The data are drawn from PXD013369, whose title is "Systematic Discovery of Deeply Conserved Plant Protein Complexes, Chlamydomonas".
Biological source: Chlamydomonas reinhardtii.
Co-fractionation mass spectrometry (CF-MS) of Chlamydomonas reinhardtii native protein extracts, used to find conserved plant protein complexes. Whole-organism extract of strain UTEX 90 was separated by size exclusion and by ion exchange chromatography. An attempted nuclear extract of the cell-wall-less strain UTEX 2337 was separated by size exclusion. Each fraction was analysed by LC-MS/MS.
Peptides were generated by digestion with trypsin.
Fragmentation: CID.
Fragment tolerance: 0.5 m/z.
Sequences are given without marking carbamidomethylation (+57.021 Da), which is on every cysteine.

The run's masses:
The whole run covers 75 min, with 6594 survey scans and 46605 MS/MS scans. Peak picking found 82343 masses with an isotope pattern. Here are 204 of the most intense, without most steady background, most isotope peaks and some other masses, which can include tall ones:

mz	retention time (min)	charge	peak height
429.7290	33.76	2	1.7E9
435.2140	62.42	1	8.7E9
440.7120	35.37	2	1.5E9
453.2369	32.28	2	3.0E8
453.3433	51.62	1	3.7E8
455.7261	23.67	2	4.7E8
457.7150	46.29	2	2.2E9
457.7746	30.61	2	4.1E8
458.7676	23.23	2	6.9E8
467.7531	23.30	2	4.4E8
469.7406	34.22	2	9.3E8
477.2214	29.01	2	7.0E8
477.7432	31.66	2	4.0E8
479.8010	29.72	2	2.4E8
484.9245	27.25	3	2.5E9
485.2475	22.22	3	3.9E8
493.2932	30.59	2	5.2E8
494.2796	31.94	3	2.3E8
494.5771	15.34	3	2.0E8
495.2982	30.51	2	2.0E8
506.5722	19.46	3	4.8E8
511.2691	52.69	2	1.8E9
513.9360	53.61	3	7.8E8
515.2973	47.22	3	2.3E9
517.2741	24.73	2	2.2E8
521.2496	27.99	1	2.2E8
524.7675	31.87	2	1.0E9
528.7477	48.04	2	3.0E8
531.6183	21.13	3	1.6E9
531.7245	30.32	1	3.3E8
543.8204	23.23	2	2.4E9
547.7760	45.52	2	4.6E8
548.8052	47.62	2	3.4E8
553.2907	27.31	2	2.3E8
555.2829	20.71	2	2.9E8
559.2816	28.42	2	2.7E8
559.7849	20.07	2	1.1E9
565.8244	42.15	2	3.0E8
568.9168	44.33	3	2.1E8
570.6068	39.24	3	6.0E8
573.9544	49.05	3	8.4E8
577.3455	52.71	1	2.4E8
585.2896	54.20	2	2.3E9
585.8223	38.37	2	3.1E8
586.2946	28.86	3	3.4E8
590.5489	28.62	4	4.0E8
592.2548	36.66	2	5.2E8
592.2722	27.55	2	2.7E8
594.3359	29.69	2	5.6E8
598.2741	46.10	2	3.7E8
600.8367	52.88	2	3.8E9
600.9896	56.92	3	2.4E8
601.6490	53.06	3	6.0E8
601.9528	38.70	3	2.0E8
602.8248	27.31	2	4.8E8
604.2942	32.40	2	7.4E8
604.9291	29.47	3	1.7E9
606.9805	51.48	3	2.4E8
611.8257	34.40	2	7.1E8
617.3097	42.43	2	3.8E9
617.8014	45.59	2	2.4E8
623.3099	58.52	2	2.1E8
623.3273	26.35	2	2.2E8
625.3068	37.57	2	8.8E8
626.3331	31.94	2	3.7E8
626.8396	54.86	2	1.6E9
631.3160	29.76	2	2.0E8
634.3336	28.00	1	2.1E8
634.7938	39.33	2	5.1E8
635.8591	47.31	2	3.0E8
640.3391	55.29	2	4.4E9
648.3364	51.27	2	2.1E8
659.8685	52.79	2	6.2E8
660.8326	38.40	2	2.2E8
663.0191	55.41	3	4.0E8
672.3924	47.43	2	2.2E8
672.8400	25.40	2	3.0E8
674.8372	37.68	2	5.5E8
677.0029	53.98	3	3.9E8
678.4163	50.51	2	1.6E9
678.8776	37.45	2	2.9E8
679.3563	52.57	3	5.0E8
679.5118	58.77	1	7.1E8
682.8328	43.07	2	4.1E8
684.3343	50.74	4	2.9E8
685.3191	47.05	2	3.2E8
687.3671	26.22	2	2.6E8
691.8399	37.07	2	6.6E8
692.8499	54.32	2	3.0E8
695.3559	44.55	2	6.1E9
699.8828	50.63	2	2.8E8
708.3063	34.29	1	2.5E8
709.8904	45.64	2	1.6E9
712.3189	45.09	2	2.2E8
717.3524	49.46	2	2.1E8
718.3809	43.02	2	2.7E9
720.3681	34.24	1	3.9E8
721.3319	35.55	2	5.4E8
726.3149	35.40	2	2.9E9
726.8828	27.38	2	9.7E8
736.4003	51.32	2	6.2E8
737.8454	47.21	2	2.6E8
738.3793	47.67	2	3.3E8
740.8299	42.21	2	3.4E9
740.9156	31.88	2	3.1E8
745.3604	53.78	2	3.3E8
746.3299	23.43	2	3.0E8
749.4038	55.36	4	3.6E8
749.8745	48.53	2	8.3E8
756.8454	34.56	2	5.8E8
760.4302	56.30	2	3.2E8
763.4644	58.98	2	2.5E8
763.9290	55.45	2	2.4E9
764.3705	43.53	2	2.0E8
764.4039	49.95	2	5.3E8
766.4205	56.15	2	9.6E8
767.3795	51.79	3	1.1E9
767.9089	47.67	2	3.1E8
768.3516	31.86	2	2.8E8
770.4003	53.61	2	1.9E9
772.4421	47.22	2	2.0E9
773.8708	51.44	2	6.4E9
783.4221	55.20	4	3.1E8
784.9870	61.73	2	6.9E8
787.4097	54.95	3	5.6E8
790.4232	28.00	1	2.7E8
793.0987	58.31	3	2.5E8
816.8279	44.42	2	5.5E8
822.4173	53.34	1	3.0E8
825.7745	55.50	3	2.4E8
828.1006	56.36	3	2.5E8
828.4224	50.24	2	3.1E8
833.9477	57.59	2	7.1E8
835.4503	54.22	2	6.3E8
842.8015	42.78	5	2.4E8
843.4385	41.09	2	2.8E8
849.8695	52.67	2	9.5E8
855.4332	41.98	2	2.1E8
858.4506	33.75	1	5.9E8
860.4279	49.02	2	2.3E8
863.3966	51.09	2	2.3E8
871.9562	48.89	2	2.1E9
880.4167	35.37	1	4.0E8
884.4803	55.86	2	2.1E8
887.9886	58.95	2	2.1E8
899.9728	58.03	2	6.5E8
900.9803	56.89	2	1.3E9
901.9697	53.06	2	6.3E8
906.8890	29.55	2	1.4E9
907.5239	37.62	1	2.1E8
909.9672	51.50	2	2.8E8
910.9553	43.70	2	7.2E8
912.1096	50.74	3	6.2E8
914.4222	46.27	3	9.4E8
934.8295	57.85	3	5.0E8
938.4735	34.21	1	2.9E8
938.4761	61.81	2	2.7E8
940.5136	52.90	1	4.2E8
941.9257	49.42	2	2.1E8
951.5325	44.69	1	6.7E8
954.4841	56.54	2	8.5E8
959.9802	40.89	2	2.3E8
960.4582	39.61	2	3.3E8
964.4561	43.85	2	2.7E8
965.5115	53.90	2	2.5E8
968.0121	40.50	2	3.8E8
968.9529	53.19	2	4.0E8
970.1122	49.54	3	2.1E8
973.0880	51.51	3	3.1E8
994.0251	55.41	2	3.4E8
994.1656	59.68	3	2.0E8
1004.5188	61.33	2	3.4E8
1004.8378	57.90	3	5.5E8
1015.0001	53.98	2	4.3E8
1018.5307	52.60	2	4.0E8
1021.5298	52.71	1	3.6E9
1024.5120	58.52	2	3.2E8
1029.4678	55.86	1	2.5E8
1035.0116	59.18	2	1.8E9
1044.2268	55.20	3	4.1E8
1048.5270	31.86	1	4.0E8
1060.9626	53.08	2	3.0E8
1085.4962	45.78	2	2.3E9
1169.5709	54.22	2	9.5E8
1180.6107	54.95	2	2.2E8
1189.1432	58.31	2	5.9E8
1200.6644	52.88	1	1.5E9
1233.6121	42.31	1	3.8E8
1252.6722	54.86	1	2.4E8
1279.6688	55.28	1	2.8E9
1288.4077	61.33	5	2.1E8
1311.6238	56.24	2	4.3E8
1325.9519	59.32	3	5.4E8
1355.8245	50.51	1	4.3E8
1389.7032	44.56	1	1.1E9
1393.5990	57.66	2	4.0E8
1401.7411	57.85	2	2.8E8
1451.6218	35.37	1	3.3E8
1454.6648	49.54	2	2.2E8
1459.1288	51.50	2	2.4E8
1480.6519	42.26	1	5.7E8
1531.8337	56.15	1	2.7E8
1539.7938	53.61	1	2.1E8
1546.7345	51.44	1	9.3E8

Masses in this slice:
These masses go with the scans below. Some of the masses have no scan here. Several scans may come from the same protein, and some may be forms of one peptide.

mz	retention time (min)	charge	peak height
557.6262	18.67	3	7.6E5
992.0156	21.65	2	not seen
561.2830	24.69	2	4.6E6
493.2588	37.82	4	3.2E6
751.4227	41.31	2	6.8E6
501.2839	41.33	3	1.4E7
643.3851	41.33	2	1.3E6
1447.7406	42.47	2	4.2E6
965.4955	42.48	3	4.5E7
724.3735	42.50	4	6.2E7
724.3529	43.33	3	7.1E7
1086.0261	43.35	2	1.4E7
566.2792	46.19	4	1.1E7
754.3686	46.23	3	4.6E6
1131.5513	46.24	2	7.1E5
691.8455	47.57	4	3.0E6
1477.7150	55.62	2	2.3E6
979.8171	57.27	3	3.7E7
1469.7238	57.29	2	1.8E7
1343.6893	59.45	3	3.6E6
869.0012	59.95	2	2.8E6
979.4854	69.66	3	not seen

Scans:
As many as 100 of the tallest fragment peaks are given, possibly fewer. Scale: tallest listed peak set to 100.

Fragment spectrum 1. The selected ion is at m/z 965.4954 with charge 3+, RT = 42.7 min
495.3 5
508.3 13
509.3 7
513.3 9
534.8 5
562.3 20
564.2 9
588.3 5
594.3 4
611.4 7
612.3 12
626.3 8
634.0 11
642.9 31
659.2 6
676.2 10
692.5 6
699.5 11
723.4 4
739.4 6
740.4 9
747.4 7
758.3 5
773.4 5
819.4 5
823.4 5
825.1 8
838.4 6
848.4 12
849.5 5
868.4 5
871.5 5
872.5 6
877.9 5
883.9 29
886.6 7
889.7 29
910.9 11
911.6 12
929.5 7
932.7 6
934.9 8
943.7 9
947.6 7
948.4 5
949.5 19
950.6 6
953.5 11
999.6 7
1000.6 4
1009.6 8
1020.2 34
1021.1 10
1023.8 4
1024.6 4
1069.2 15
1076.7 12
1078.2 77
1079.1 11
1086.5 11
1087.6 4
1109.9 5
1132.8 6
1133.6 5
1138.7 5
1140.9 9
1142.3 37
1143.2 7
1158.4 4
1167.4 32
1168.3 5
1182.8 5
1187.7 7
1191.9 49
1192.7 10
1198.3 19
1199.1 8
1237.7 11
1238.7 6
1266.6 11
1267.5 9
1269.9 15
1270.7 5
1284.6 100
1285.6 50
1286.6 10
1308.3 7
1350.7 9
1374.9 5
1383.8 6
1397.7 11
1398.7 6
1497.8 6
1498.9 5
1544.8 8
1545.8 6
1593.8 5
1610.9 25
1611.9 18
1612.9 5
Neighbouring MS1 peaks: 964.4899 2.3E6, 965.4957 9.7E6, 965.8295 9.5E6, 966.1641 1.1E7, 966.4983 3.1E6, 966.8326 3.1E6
Suggested sequence: VEQGVVKPGDEVIFLPTHTTANPCTGK (prob. 0.99)
From: Elongation factor Tu, chloroplastic (CHLRE_12g498600v5, A0A2K3D3E1)
Assignments:
495.3 b5-H2O+
513.3 b5+
562.3 y5+
612.3 b6+
642.9 y12++
676.2 b13++
699.5 y13++
723.4 b7-NH3+
740.4 b7+ or b14-H2O++
747.4 y7+
848.4 y8+
849.5 y8+ isotope
889.7 y25+++
943.7 y17++
949.5 y9+
950.6 y9+ isotope
1009.6 b10+
1069.2 y20-H2O++
1078.2 y20++
1086.5 y10+
1087.6 y10+ isotope
1138.7 b11+
1142.3 y21++
1167.4 b22++
1187.7 y11+
1191.9 y22++
1237.7 b12+
1238.7 b12+ isotope
1266.6 y12-H2O+
1267.5 y12-H2O+ isotope
1269.9 y24++
1284.6 y12+
1285.6 y12+ isotope
1350.7 b13+
1374.9 b26++
1397.7 y13+
1398.7 y13+ isotope
1497.8 b14+
1498.9 b14+ isotope
1544.8 y14+
1545.8 y14+ isotope
1593.8 b15-NH3+
1610.9 b15+
1611.9 b15+ isotope

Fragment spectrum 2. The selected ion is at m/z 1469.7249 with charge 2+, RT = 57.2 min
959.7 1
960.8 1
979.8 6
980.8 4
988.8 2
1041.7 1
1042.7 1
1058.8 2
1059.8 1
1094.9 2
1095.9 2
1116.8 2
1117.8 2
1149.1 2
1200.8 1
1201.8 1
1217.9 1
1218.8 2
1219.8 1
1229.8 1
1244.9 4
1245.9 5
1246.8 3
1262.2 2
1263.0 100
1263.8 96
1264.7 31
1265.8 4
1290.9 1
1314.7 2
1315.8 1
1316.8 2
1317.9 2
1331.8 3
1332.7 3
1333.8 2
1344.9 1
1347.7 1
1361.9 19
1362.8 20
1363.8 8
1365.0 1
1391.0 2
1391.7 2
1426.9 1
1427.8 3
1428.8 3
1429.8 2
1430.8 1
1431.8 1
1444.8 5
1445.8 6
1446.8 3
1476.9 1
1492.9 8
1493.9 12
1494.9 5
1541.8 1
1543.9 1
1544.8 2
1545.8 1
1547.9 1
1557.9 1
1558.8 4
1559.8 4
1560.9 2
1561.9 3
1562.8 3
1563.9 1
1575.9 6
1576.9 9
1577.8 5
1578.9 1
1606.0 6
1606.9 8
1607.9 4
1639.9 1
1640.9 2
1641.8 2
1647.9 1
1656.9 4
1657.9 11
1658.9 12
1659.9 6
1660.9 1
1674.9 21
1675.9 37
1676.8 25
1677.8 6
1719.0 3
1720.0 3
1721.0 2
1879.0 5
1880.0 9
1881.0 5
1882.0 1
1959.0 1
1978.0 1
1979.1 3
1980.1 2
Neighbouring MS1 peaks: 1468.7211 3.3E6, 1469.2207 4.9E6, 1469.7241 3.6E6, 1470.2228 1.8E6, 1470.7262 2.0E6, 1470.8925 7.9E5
Suggested sequence: NMISGAAQADVCLLMVPADGNFTTAIQK isolated at M+2 (prob. 0.75) / N[+0.9840]MISGAAQADVCLLMVPADGNFTTAIQK isolated at M+1 (prob. 0.10) / NMISGAAQ[+0.9840]ADVCLLMVPADGNFTTAIQK isolated at M+1 (prob. 0.05)
From: Elongation factor Tu, chloroplastic (CHLRE_12g498600v5, A0A2K3D3E1)
Assignments, assuming the first:
1263.0 y12+
1263.8 y12+ isotope
1331.8 b13+
1332.7 b13+ isotope
1361.9 y13+
1362.8 y13+ isotope
1427.8 b14-NH3+
1428.8 b14-NH3+ isotope
1444.8 b14+
1492.9 y14+
1558.8 b15-NH3+
1559.8 b15-NH3+ isotope
1575.9 b15+
1606.0 y15+
1606.9 y15+ isotope
1656.9 b16-H2O+
1657.9 b16-NH3+
1658.9 b16-NH3+ isotope
1674.9 b16+
1719.0 y16+
1879.0 y17+

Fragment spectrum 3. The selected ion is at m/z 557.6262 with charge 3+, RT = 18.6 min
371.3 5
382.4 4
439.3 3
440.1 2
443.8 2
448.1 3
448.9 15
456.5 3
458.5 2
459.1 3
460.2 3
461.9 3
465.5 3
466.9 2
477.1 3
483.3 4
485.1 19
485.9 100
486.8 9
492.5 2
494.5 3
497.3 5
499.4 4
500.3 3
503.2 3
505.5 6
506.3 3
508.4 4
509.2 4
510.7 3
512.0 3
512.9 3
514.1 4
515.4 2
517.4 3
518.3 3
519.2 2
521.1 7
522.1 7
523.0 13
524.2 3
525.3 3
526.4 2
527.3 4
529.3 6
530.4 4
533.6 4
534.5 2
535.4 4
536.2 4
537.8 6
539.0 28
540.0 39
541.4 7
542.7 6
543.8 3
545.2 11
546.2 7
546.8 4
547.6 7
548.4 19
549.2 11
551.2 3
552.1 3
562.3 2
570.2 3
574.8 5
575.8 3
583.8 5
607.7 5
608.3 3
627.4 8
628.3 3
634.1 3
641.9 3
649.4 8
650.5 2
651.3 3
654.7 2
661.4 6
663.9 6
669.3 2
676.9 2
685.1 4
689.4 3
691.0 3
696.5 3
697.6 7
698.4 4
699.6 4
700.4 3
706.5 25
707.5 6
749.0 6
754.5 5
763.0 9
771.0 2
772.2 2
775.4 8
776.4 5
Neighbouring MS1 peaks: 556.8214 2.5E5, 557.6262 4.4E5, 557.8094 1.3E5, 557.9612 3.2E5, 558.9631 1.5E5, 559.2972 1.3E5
Suggested sequence: RVDKAGPGDNVGMNIK (prob. 0.99)
From: Elongation factor Tu, chloroplastic (CHLRE_12g498600v5, A0A2K3D3E1)
Assignments:
448.9 b9++
523.0 y10++
627.4 b6+
628.3 b6+ isotope
649.4 b13++
706.5 b14++
763.0 b15++
775.4 y7+
776.4 y7+ isotope

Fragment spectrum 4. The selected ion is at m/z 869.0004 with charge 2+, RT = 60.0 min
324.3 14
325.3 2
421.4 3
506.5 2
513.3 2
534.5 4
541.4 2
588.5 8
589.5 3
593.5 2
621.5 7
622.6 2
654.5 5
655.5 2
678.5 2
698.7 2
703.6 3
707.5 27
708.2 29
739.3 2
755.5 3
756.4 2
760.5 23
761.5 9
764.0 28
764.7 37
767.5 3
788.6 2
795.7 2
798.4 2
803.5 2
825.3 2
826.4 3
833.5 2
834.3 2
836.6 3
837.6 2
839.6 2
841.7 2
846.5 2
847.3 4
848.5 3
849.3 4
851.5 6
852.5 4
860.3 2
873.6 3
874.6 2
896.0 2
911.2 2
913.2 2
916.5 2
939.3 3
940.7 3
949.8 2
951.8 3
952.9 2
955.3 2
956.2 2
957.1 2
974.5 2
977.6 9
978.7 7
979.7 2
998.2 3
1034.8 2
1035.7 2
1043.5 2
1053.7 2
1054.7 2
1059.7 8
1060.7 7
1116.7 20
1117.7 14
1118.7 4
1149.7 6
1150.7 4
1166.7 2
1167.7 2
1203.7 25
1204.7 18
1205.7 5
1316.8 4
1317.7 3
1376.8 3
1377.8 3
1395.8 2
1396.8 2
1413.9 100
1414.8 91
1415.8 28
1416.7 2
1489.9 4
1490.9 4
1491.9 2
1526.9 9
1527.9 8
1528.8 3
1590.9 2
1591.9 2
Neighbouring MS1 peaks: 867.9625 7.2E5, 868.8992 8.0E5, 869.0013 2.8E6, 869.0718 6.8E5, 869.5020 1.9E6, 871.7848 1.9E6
Suggested sequence: PILPISGWLGDNLITK (prob. 0.99)
From: Elongation factor Tu, chloroplastic (CHLRE_12g498600v5, A0A2K3D3E1)
Assignments:
324.3 b3+
421.4 b4+
506.5 a5+
534.5 b5+
588.5 y5+
589.5 y5+ isotope
621.5 b6+
622.6 b6+ isotope
678.5 b7+
703.6 y6+
707.5 y13++
760.5 y7+
761.5 y7+ isotope
764.0 y14++
836.6 a8+
873.6 y8+
874.6 y8+ isotope
977.6 b9+
978.7 b9+ isotope
1059.7 y9+
1116.7 y10+
1117.7 y10+ isotope
1149.7 b11+
1150.7 b11+ isotope
1203.7 y11+
1204.7 y11+ isotope
1316.8 y12+
1317.7 y12+ isotope
1376.8 b13+
1377.8 b13+ isotope
1396.8 y13-NH3+
1413.9 y13+
1414.8 y13+ isotope
1489.9 b14+
1490.9 b14+ isotope
1526.9 y14+
1527.9 y14+ isotope

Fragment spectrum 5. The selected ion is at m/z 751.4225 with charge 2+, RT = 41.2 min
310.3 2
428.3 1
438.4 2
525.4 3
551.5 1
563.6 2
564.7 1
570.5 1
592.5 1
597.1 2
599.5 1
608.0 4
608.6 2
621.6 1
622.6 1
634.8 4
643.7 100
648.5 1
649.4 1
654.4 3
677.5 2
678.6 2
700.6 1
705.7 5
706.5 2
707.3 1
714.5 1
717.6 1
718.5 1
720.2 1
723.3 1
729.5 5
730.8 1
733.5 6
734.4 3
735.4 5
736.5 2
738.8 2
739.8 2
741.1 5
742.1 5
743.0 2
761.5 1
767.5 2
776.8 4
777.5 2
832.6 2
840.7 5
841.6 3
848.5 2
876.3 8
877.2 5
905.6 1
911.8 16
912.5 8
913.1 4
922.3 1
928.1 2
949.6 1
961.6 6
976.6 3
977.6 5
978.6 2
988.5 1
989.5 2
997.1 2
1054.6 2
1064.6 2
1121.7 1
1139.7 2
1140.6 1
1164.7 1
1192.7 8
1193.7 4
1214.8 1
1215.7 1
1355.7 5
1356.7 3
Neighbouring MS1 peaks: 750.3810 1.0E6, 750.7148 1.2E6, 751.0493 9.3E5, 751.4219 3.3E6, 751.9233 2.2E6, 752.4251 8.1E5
Suggested sequence: TDAPLRLPISGAYK (prob. 0.99)
From: Elongation factor Tu, chloroplastic (CHLRE_12g498600v5, A0A2K3D3E1)
Assignments:
310.3 y2+
438.4 y4+
525.4 y5+
608.0 y11++
643.7 y12++
654.4 b6+
735.4 y7+
736.5 y7+ isotope
848.5 y8+
977.6 b9+
978.6 b9+ isotope
1192.7 b12+
1193.7 b12+ isotope
1355.7 b13+
1356.7 b13+ isotope

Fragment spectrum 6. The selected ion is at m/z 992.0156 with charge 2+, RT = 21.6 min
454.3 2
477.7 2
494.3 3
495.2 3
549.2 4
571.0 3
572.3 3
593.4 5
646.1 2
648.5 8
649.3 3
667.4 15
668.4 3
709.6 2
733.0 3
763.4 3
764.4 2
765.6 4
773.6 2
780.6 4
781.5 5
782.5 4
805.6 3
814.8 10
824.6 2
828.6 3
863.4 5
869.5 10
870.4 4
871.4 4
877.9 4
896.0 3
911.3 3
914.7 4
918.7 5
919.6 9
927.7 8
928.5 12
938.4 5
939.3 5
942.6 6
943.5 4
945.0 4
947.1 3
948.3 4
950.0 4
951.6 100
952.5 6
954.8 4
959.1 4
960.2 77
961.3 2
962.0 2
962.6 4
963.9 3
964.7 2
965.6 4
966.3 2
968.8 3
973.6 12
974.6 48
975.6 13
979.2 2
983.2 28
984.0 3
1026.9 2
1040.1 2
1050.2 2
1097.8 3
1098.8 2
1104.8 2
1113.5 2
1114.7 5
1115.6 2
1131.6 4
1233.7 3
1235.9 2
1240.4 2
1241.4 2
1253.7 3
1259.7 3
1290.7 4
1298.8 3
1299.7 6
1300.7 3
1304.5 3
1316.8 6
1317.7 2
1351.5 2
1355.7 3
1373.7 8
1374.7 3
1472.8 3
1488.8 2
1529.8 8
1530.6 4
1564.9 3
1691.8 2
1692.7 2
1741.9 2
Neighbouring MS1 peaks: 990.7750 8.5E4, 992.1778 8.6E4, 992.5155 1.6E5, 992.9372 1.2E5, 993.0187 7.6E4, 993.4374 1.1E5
Suggested sequence: QLIVGVNKM[+15.9949]DSDTAGYKK (prob. 0.99)
From: Elongation factor Tu, chloroplastic (CHLRE_12g498600v5, A0A2K3D3E1)
Assignments:
454.3 b4+
494.3 b5-NH3+
593.4 b6-NH3+
667.4 y6+
668.4 y6+ isotope
782.5 y7+
814.8 y15++
824.6 a8+
869.5 y8+
870.4 y8+ isotope
928.5 y17++
983.2 prec-H2O++
1113.5 y10-H2O+
1114.7 b10+
1115.6 b10+ isotope
1131.6 y10+
1259.7 y11+
1299.7 b12-NH3+
1300.7 b12-NH3+ isotope
1316.8 b12+
1317.7 b12+ isotope
1355.7 y12-H2O+
1373.7 y12+
1374.7 y12+ isotope
1472.8 y13+
1488.8 b14+
1529.8 y14+
1530.6 y14+ isotope
1691.8 b16-NH3+
1692.7 b16-NH3+ isotope
1741.9 y16+

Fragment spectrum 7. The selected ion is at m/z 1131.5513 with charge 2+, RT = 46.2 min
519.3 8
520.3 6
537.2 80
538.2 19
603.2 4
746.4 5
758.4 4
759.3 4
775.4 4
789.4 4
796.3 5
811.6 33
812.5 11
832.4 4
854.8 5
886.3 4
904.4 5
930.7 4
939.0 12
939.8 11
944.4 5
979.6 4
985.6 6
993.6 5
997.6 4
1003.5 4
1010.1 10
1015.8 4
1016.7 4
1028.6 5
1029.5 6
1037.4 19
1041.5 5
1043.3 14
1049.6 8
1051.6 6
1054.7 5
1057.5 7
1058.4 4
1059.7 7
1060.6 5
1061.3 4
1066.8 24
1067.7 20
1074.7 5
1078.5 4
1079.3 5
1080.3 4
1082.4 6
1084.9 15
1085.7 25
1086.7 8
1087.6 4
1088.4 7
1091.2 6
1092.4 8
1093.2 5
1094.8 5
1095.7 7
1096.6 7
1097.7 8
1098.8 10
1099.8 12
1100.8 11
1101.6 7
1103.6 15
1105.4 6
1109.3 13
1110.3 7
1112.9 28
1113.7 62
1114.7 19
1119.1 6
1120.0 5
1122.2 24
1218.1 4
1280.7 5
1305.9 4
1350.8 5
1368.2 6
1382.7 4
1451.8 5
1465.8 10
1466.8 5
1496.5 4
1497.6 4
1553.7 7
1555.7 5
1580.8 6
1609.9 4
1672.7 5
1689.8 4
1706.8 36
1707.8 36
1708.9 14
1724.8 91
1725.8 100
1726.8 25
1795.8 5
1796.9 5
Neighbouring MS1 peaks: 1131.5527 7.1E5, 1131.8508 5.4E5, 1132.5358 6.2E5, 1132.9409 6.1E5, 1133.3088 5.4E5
Suggested sequence: EFFTDRWHYTIIDAPGHR isolated at M+1 (prob. 0.99)
From: Elongation factor Tu, chloroplastic (CHLRE_12g498600v5, A0A2K3D3E1)
Assignments:
519.3 y5-H2O+
537.2 y5+
538.2 y5+ isotope
796.3 b6+
811.6 y13++
979.6 y9+
1066.8 y17++
1101.6 b8-H2O+
1122.2 prec-H2O++
1465.8 y12+
1466.8 y12+ isotope
1609.9 b12+
1706.8 b13-H2O+
1707.8 b13-H2O+ isotope
1724.8 b13+
1725.8 b13+ isotope
1795.8 b14+
1796.9 b14+ isotope

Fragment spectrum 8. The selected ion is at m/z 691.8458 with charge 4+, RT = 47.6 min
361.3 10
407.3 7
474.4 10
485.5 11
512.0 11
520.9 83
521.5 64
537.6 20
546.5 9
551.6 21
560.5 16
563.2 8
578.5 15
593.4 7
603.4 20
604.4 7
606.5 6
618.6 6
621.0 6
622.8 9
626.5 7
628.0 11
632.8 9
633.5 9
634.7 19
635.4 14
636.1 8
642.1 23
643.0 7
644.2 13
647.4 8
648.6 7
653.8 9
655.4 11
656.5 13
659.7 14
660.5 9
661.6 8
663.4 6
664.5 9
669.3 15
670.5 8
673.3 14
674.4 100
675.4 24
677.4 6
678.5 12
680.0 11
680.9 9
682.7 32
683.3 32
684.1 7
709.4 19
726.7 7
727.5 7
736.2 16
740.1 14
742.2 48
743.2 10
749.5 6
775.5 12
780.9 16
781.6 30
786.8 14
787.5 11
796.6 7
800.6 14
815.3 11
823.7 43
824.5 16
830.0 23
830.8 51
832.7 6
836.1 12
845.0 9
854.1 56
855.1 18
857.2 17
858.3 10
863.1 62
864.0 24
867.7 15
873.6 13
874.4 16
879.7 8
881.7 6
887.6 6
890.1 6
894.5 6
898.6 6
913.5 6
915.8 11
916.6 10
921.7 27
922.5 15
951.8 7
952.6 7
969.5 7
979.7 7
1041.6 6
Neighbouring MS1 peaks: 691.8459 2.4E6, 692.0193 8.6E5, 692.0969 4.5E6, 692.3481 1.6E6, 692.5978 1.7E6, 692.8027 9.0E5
Suggested sequence: EFFTDRWHYTIIDAPGHRDFIK (prob. 0.99)
From: Elongation factor Tu, chloroplastic (CHLRE_12g498600v5, A0A2K3D3E1)
Assignments:
407.3 y3+
520.9 y9++
560.5 b8++
678.5 y5+
742.2 y13++
815.3 y6+
823.7 y14++
854.1 b13-H2O++
863.1 b13++
898.6 b14++
969.5 y8+

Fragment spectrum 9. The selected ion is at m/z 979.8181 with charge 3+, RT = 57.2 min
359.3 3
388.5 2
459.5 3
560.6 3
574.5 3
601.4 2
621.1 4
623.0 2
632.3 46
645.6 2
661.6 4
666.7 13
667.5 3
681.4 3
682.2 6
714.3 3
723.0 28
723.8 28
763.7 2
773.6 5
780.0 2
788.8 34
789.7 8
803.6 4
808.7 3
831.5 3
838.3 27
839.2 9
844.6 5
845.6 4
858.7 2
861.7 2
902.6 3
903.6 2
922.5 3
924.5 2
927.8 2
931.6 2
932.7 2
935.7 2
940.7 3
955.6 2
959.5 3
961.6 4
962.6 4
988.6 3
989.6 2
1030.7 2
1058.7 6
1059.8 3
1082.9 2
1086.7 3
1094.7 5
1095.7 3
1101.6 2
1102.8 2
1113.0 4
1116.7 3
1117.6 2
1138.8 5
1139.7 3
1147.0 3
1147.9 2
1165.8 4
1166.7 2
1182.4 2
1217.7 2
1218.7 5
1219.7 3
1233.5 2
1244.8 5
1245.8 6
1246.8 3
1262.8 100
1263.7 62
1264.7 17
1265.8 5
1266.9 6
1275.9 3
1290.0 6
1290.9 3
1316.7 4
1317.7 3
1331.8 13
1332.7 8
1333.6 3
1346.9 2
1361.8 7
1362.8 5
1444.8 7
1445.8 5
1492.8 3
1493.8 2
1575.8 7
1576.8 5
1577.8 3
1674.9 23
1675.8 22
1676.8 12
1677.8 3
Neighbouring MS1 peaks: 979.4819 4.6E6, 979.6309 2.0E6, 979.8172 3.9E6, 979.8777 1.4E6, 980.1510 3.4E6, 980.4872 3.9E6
Suggested sequence: NMISGAAQADVCLLMVPADGNFTTAIQK isolated at M+1 (prob. 0.80) / NMISGAAQADVCLLMVPADGN[+0.9840]FTTAIQK (prob. 0.15)
From: Elongation factor Tu, chloroplastic (CHLRE_12g498600v5, A0A2K3D3E1)
Assignments, assuming the first:
359.3 b3+
388.5 y3+
459.5 y4+
574.5 b6+
645.6 b7+
661.6 y6+
666.7 b13++
723.0 b14++
773.6 b8+
788.8 b15++
803.6 y15++
808.7 y7+
838.3 b16++
844.6 b9+
922.5 y8+
959.5 b10+
961.6 y9-H2O+
1058.7 b11+
1059.8 b11+ isotope
1094.7 y10+
1095.7 y10+ isotope
1165.8 y11+
1166.7 y11+ isotope
1182.4 y22++
1217.7 y23++
1218.7 b12+
1219.7 b12+ isotope
1244.8 y12-H2O+
1262.8 y12+
1263.7 y12+ isotope
1290.0 y25++
1331.8 b13+ or b26++
1361.8 y13+
1362.8 y13+ isotope
1444.8 b14+
1445.8 b14+ isotope
1492.8 y14+
1493.8 y14+ isotope
1575.8 b15+
1576.8 b15+ isotope
1674.9 b16+
1675.8 b16+ isotope

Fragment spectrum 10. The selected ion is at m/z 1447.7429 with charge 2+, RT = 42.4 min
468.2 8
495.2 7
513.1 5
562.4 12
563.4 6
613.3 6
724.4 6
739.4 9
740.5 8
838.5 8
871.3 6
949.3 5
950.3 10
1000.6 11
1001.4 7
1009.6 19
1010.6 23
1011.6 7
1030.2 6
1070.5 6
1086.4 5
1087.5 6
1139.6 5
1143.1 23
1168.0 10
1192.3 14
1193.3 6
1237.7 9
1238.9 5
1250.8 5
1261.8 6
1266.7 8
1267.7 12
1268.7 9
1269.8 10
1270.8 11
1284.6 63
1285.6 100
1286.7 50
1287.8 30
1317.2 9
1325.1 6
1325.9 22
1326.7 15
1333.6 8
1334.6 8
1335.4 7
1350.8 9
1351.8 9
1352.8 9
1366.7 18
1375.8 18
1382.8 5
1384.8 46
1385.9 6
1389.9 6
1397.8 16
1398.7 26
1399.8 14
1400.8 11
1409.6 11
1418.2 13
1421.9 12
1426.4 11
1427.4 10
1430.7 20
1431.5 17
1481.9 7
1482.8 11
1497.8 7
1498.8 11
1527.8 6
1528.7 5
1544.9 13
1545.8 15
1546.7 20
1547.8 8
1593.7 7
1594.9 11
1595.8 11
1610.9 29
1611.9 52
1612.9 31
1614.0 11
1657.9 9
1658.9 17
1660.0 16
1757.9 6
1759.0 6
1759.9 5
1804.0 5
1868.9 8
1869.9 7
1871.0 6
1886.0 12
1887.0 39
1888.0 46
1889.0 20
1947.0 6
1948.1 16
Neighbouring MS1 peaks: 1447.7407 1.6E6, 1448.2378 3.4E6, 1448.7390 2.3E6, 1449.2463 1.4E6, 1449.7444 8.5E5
Same neutral mass as scan 1, at another charge and at about the same time. Shared peaks include that scan's b15+, y5+, y9+, y10+, y12+, y13+, y14+ and y24++.
Suggested sequence: VEQGVVKPGDEVIFLPTHTTANPCTGK (prob. 0.99)
From: Elongation factor Tu, chloroplastic (CHLRE_12g498600v5, A0A2K3D3E1)
Assignments:
495.2 b5-H2O+
513.1 b5+
562.4 y5+
949.3 y9+
1009.6 b10+
1086.4 y10+
1237.7 b12+
1266.7 y12-H2O+
1269.8 y24++
1284.6 y12+
1333.6 b13-NH3+ or y25++
1350.8 b13+
1397.8 y13+
1497.8 b14+
1527.8 y14-NH3+
1528.7 y14-NH3+ isotope
1544.9 y14+
1545.8 y14+ isotope
1610.9 b15+
1657.9 y15+
1868.9 y17-NH3+
1869.9 y17-NH3+ isotope
1886.0 y17+

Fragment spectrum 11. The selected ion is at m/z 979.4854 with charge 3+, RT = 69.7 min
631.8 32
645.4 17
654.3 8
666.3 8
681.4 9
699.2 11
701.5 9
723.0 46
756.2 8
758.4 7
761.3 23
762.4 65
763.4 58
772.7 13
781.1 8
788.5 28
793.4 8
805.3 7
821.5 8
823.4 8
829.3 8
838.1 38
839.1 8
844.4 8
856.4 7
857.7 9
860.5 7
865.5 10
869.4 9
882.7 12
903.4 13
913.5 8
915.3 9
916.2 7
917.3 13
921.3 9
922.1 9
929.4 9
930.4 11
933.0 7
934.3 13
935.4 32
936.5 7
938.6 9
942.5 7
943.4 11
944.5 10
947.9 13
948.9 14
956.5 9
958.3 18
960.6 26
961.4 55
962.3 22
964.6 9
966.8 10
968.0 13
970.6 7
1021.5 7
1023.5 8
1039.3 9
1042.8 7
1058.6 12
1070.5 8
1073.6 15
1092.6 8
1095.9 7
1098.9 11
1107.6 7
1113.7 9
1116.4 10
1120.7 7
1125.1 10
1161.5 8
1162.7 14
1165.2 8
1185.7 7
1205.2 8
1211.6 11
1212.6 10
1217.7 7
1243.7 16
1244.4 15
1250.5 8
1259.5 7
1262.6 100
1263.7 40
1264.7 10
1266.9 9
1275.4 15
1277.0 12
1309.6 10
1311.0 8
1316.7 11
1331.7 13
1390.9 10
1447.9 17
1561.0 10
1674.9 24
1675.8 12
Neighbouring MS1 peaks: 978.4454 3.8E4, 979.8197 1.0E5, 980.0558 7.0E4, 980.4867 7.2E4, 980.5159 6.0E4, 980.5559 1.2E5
Suggested sequence: NMISGAAQADVCLLMVPADGNFTTAIQK (prob. 0.90)
From: Elongation factor Tu, chloroplastic (CHLRE_12g498600v5, A0A2K3D3E1)
Assignments:
631.8 y12++
645.4 b7+
723.0 b14++
788.5 b15++
838.1 b16++
844.4 b9+
942.5 b10-NH3+
970.6 b19-H2O++
1058.6 b11+
1217.7 y23++
1262.6 y12+
1263.7 y12+ isotope
1275.4 b25++
1331.7 b13+ or b26++
1674.9 b16+
1675.8 b16+ isotope

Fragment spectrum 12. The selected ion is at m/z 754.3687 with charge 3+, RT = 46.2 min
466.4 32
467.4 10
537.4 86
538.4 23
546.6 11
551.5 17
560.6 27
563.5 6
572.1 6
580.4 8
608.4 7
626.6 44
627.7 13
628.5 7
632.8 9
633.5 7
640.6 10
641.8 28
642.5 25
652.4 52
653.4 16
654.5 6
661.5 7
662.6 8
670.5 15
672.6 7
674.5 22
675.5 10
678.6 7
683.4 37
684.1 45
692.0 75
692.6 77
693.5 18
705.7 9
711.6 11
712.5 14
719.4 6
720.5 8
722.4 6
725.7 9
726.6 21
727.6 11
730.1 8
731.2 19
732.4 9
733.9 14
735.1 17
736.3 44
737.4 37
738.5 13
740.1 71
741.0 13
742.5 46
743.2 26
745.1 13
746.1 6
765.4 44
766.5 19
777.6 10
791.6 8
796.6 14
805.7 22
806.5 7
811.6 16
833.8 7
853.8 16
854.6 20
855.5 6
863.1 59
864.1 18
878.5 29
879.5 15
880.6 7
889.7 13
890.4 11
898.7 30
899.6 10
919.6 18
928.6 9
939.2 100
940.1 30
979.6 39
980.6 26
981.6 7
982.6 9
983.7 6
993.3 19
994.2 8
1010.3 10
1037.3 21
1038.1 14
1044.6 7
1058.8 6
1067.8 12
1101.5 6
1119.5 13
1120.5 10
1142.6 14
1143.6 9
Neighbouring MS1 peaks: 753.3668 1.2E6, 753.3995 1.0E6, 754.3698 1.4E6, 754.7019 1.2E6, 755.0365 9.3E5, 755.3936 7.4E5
Against scan 8, the neutral mass is about 503.27 Da lighter. Shared peaks include scan 8's b13++ and b14++. Moved by the same mass, divided by the ion's charge: that scan's y8+ to 466.4 (y4+ here), y14++ to 572.1 (y10++ here).
Suggested sequence: EFFTDRWHYTIIDAPGHR (prob. 0.99)
From: Elongation factor Tu, chloroplastic (CHLRE_12g498600v5, A0A2K3D3E1)
Assignments:
466.4 y4+
467.4 y4+ isotope
537.4 y5+
538.4 y5+ isotope
572.1 y10++
640.6 y11++
641.8 b9++
652.4 y6+
653.4 y6+ isotope
683.4 b10-H2O++
692.6 b10++
740.1 b11-H2O++
765.4 y7+
766.5 y7+ isotope
805.7 b12++
811.6 y13++
863.1 b13++
878.5 y8+
879.5 y8+ isotope
898.7 b14++
919.6 y15++
979.6 y9+
980.6 y9+ isotope
982.6 b7+
983.7 b7+ isotope
993.3 y16++
1101.5 b8-H2O+
1119.5 b8+
1120.5 b8+ isotope
1142.6 y10+
1143.6 y10+ isotope

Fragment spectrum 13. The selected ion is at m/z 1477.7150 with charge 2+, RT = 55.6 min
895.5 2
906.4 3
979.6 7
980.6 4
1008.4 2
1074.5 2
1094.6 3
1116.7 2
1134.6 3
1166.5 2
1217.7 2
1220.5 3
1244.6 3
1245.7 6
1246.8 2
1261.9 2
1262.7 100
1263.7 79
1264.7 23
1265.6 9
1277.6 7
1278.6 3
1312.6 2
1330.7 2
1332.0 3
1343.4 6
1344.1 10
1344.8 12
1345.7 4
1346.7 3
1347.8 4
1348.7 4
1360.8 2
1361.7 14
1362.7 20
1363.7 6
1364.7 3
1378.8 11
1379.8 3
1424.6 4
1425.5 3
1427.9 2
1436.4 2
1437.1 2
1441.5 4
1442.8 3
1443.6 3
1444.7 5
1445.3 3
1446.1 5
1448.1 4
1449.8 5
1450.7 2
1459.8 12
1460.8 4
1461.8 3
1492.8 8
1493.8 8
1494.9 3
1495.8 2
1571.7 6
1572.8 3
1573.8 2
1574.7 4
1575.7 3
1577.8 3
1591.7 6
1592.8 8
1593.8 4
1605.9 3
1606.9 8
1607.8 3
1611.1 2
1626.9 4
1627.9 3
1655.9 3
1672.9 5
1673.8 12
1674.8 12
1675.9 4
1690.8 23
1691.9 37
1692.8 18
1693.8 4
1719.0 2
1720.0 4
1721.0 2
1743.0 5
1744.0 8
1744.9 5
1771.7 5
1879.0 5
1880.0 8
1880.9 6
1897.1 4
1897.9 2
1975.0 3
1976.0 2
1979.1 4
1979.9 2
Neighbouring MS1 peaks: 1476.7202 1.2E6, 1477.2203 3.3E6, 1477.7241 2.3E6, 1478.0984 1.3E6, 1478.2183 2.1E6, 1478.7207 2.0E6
Suggested sequence: NM[+15.9949]ISGAAQADVCLLMVPADGN[+0.9840]FTTAIQK isolated at M+1 (prob. 0.40) / NM[+15.9949]ISGAAQ[+0.9840]ADVCLLMVPADGNFTTAIQK isolated at M+1 (prob. 0.25) / NM[+15.9949]ISGAAQADVCLLMVPADGNFTTAIQ[+0.9840]K isolated at M+1 (prob. 0.10) / NM[+15.9949]ISGAAQADVCLLMVPADGNFTTAIQK isolated at M+2 (prob. 0.10) / another sequence or form (prob. 0.15)
From: Elongation factor Tu, chloroplastic (CHLRE_12g498600v5, A0A2K3D3E1)
Assignments, assuming the first:
980.6 y9+
1074.5 b11+
1166.5 y11+
1330.7 b13-NH3+
1344.8 y13-H2O+
1347.8 b13+
1348.7 b13+ isotope
1362.7 y13+
1363.7 y13+ isotope
1442.8 b14-H2O+
1443.6 b14-NH3+
1460.8 b14+
1461.8 b14+ isotope
1574.7 b15-NH3+
1575.7 b15-NH3+ isotope
1591.7 b15+
1606.9 y15+
1607.8 y15+ isotope
1672.9 b16-H2O+
1673.8 b16-NH3+
1674.8 b16-NH3+ isotope
1690.8 b16+
1720.0 y16+
1721.0 y16+ isotope
1880.0 y17+
1880.9 y17+ isotope
1979.1 y18+
1979.9 y18+ isotope

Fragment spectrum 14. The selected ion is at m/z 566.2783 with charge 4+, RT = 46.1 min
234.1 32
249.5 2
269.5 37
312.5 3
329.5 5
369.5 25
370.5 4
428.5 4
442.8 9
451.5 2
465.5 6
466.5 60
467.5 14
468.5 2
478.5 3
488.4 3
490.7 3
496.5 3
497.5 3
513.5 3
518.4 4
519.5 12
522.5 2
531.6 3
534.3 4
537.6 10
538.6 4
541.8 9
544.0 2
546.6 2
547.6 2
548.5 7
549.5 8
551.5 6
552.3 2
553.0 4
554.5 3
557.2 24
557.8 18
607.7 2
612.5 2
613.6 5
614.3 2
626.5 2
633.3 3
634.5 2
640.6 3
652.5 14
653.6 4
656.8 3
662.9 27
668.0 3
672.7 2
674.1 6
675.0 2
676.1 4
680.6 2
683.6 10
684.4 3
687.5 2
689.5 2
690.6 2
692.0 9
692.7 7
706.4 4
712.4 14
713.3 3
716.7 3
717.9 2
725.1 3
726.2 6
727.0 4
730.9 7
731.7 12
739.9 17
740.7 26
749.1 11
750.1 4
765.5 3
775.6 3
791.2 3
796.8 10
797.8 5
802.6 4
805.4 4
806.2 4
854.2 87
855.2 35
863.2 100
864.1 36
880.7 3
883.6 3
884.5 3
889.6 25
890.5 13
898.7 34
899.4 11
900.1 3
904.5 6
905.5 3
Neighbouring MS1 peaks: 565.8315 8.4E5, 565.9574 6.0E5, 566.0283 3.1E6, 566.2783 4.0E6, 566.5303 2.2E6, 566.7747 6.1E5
Suggested sequence: EFFTDRWHYTIIDAPGHR isolated at M+1 (prob. 0.98)
From: Elongation factor Tu, chloroplastic (CHLRE_12g498600v5, A0A2K3D3E1)
Assignments:
234.1 y4++
269.5 y5++
312.5 y2+
369.5 y3+
370.5 y3+ isotope
466.5 y4+
467.5 y4+ isotope
519.5 y5-H2O+
537.6 y5+
538.6 y5+ isotope
652.5 y6+
653.6 y6+ isotope
683.6 b10-H2O++
749.1 b11++
796.8 b6+ or b12-H2O++
854.2 b13-H2O++
863.2 b13++
889.6 b14-H2O++
898.7 b14++

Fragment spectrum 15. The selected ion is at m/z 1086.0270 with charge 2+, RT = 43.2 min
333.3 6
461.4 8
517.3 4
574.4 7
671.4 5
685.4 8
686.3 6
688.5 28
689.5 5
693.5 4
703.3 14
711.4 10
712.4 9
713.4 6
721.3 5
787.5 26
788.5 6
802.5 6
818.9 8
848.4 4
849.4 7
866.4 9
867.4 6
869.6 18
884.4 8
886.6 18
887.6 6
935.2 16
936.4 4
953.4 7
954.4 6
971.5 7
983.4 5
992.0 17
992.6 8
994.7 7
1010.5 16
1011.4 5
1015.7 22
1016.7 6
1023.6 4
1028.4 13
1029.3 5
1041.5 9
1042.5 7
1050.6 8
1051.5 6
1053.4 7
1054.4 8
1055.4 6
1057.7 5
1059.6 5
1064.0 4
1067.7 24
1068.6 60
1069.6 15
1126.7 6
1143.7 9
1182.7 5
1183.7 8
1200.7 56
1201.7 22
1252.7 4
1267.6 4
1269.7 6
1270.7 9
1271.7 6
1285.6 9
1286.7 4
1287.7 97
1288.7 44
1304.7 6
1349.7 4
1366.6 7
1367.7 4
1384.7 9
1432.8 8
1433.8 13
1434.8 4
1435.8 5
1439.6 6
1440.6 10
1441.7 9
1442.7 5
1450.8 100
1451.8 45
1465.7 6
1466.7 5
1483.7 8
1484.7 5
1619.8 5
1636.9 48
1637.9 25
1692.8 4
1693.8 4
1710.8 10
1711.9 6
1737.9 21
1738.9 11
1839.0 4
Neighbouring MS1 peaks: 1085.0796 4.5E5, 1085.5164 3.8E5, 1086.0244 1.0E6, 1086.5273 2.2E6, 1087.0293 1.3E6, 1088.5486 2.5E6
Suggested sequence: STNMTWYSGQEVVNLKGEK (prob. 0.99)
From: Elongation factor Tu, chloroplastic (CHLRE_12g498600v5, A0A2K3D3E1)
Assignments:
333.3 y3+
461.4 y4+
517.3 b5-H2O+
574.4 y5+
671.4 y6-NH3+
688.5 y6+
689.5 y6+ isotope
703.3 b6-H2O+
721.3 b6+
787.5 y7+
788.5 y7+ isotope
866.4 b7-H2O+
869.6 y15++ or y8-NH3+
884.4 b7+
886.6 y8+
887.6 y8+ isotope
935.2 y16++
953.4 b8-H2O+
971.5 b8+
992.0 y17++
1010.5 b9-H2O+
1015.7 y9+
1016.7 y9+ isotope
1028.4 b9+
1029.3 b9+ isotope
1126.7 y10-NH3+
1143.7 y10+
1182.7 y11-H2O+
1183.7 y11-NH3+
1200.7 y11+
1201.7 y11+ isotope
1267.6 b11-H2O+
1269.7 y12-H2O+
1270.7 y12-NH3+
1271.7 y12-NH3+ isotope
1285.6 b11+
1286.7 b11+ isotope
1287.7 y12+
1288.7 y12+ isotope
1366.6 b12-H2O+
1384.7 b12+
1432.8 y13-H2O+
1433.8 y13-NH3+
1434.8 y13-NH3+ isotope
1450.8 y13+
1451.8 y13+ isotope
1465.7 b13-H2O+
1483.7 b13+
1484.7 b13+ isotope
1619.8 y14-NH3+
1636.9 y14+
1637.9 y14+ isotope
1692.8 b15-H2O+
1710.8 b15+
1711.9 b15+ isotope
1737.9 y15+
1738.9 y15+ isotope
1839.0 b16+

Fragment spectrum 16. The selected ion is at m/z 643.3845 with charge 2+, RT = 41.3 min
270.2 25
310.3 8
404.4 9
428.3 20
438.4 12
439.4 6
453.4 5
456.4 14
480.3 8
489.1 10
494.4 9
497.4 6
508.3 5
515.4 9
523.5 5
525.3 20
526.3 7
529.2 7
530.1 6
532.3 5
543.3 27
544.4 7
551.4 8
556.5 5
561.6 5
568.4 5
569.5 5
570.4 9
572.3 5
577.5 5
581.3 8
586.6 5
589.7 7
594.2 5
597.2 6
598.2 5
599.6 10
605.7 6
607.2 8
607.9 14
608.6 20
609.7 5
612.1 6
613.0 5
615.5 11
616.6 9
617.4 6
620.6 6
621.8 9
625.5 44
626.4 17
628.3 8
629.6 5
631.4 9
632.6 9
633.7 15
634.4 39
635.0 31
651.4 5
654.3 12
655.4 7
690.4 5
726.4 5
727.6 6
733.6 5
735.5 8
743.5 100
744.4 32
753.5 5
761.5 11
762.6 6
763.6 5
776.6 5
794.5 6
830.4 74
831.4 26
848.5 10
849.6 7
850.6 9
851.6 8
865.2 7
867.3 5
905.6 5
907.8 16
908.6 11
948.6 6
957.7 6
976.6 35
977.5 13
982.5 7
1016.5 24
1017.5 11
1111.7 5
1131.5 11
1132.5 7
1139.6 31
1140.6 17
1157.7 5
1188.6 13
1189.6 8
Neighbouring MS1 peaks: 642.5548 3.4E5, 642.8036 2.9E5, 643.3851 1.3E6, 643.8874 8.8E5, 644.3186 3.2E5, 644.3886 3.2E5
Against scan 5, the neutral mass is about 216.08 Da lighter. The two peak together, so the shorter may have broken off the longer in the ion source. The peaks in common include that scan's y2+, y5+, y7+, y8+ and y11++. Shifted by that mass: that scan's b9+ to 761.5 (b7+ here), b12+ to 976.6 (b10+ here), b13+ to 1139.6 (b11+ here).
Suggested sequence: APLRLPISGAYK (prob. 0.99)
From: Elongation factor Tu, chloroplastic (CHLRE_12g498600v5, A0A2K3D3E1)
Assignments:
310.3 y2+
438.4 b4+ or y4+
489.1 b10++
508.3 y5-NH3+
523.5 a5+
525.3 y5+
526.3 y5+ isotope
551.4 b5+
570.4 b11++
607.9 y11++
631.4 b6-NH3+
634.4 prec-H2O++
733.6 a7+
735.5 y7+
743.5 b7-H2O+
744.4 b7-H2O+ isotope
761.5 b7+
762.6 b7+ isotope
848.5 y8+
905.6 b9+
976.6 b10+
977.5 b10+ isotope
1139.6 b11+
1140.6 b11+ isotope

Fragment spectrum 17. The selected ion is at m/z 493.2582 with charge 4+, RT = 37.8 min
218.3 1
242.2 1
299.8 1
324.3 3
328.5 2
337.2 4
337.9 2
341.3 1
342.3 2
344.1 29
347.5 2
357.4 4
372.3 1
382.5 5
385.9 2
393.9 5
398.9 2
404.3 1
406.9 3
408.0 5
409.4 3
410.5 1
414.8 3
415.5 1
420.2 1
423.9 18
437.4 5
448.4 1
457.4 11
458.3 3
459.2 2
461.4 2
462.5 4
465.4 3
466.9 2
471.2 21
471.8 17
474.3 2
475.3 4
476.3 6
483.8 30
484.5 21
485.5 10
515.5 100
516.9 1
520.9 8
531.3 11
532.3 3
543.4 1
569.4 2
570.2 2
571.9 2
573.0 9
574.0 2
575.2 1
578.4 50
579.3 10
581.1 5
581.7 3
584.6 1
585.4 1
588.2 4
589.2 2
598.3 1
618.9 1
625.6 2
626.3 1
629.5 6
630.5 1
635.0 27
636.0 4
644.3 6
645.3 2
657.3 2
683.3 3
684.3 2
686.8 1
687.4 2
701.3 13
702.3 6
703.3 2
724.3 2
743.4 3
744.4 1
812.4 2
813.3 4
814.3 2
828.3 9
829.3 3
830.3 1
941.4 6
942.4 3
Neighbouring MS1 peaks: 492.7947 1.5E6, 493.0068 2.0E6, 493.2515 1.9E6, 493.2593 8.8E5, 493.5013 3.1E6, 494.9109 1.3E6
Suggested sequence: WHYTIIDAPGHRDFIK isolated at M+1 (prob. 0.99)
From: Elongation factor Tu, chloroplastic (CHLRE_12g498600v5, A0A2K3D3E1)
Assignments:
324.3 b2+
423.9 y11+++
520.9 y9++
578.4 y10++
588.2 b4+
589.2 b4+ isotope
635.0 y11++
701.3 b5+
702.3 b5+ isotope

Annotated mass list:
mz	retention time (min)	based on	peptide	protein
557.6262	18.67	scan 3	RVDKAGPGDNVGMNIK	Elongation factor Tu, chloroplastic (A0A2K3D3E1)
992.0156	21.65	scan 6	QLIVGVNKM[+15.9949]DSDTAGYKK	Elongation factor Tu, chloroplastic (A0A2K3D3E1)
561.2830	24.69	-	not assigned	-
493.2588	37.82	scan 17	WHYTIIDAPGHRDFIK isolated at M+1	Elongation factor Tu, chloroplastic (A0A2K3D3E1)
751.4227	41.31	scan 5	TDAPLRLPISGAYK	Elongation factor Tu, chloroplastic (A0A2K3D3E1)
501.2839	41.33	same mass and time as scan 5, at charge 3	TDAPLRLPISGAYK	Elongation factor Tu, chloroplastic (A0A2K3D3E1)
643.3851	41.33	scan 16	APLRLPISGAYK	Elongation factor Tu, chloroplastic (A0A2K3D3E1)
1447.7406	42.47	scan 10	VEQGVVKPGDEVIFLPTHTTANPCTGK	Elongation factor Tu, chloroplastic (A0A2K3D3E1)
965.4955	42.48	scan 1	VEQGVVKPGDEVIFLPTHTTANPCTGK	Elongation factor Tu, chloroplastic (A0A2K3D3E1)
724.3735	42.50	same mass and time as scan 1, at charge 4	VEQGVVKPGDEVIFLPTHTTANPCTGK	Elongation factor Tu, chloroplastic (A0A2K3D3E1)
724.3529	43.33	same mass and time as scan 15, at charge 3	STNMTWYSGQEVVNLKGEK	Elongation factor Tu, chloroplastic (A0A2K3D3E1)
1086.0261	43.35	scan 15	STNMTWYSGQEVVNLKGEK	Elongation factor Tu, chloroplastic (A0A2K3D3E1)
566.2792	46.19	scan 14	EFFTDRWHYTIIDAPGHR isolated at M+1	Elongation factor Tu, chloroplastic (A0A2K3D3E1)
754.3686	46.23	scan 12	EFFTDRWHYTIIDAPGHR	Elongation factor Tu, chloroplastic (A0A2K3D3E1)
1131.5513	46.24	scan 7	EFFTDRWHYTIIDAPGHR isolated at M+1	Elongation factor Tu, chloroplastic (A0A2K3D3E1)
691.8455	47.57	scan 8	EFFTDRWHYTIIDAPGHRDFIK	Elongation factor Tu, chloroplastic (A0A2K3D3E1)
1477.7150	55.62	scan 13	NM[+15.9949]ISGAAQADVCLLMVPADGN[+0.9840]FTTAIQK isolated at M+1 (uncertain)	Elongation factor Tu, chloroplastic (A0A2K3D3E1)
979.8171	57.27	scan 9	NMISGAAQADVCLLMVPADGNFTTAIQK isolated at M+1 (uncertain)	Elongation factor Tu, chloroplastic (A0A2K3D3E1)
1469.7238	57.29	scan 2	NMISGAAQADVCLLMVPADGNFTTAIQK isolated at M+2 (uncertain)	Elongation factor Tu, chloroplastic (A0A2K3D3E1)
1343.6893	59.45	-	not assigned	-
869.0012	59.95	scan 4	PILPISGWLGDNLITK	Elongation factor Tu, chloroplastic (A0A2K3D3E1)
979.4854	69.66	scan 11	NMISGAAQADVCLLMVPADGNFTTAIQK	Elongation factor Tu, chloroplastic (A0A2K3D3E1)

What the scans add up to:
- Scans 1, 2, 3, 4, 5, 6, 7, 8, 9, 10, 11, 12, 13, 14, 15, 16 and 17: 11 peptides of Elongation factor Tu, chloroplastic (CHLRE_12g498600v5, A0A2K3D3E1). These scans cover residues 118-167, 193-210, 239-273, 294-307, 319-345 and 355-370 of its 502 residues.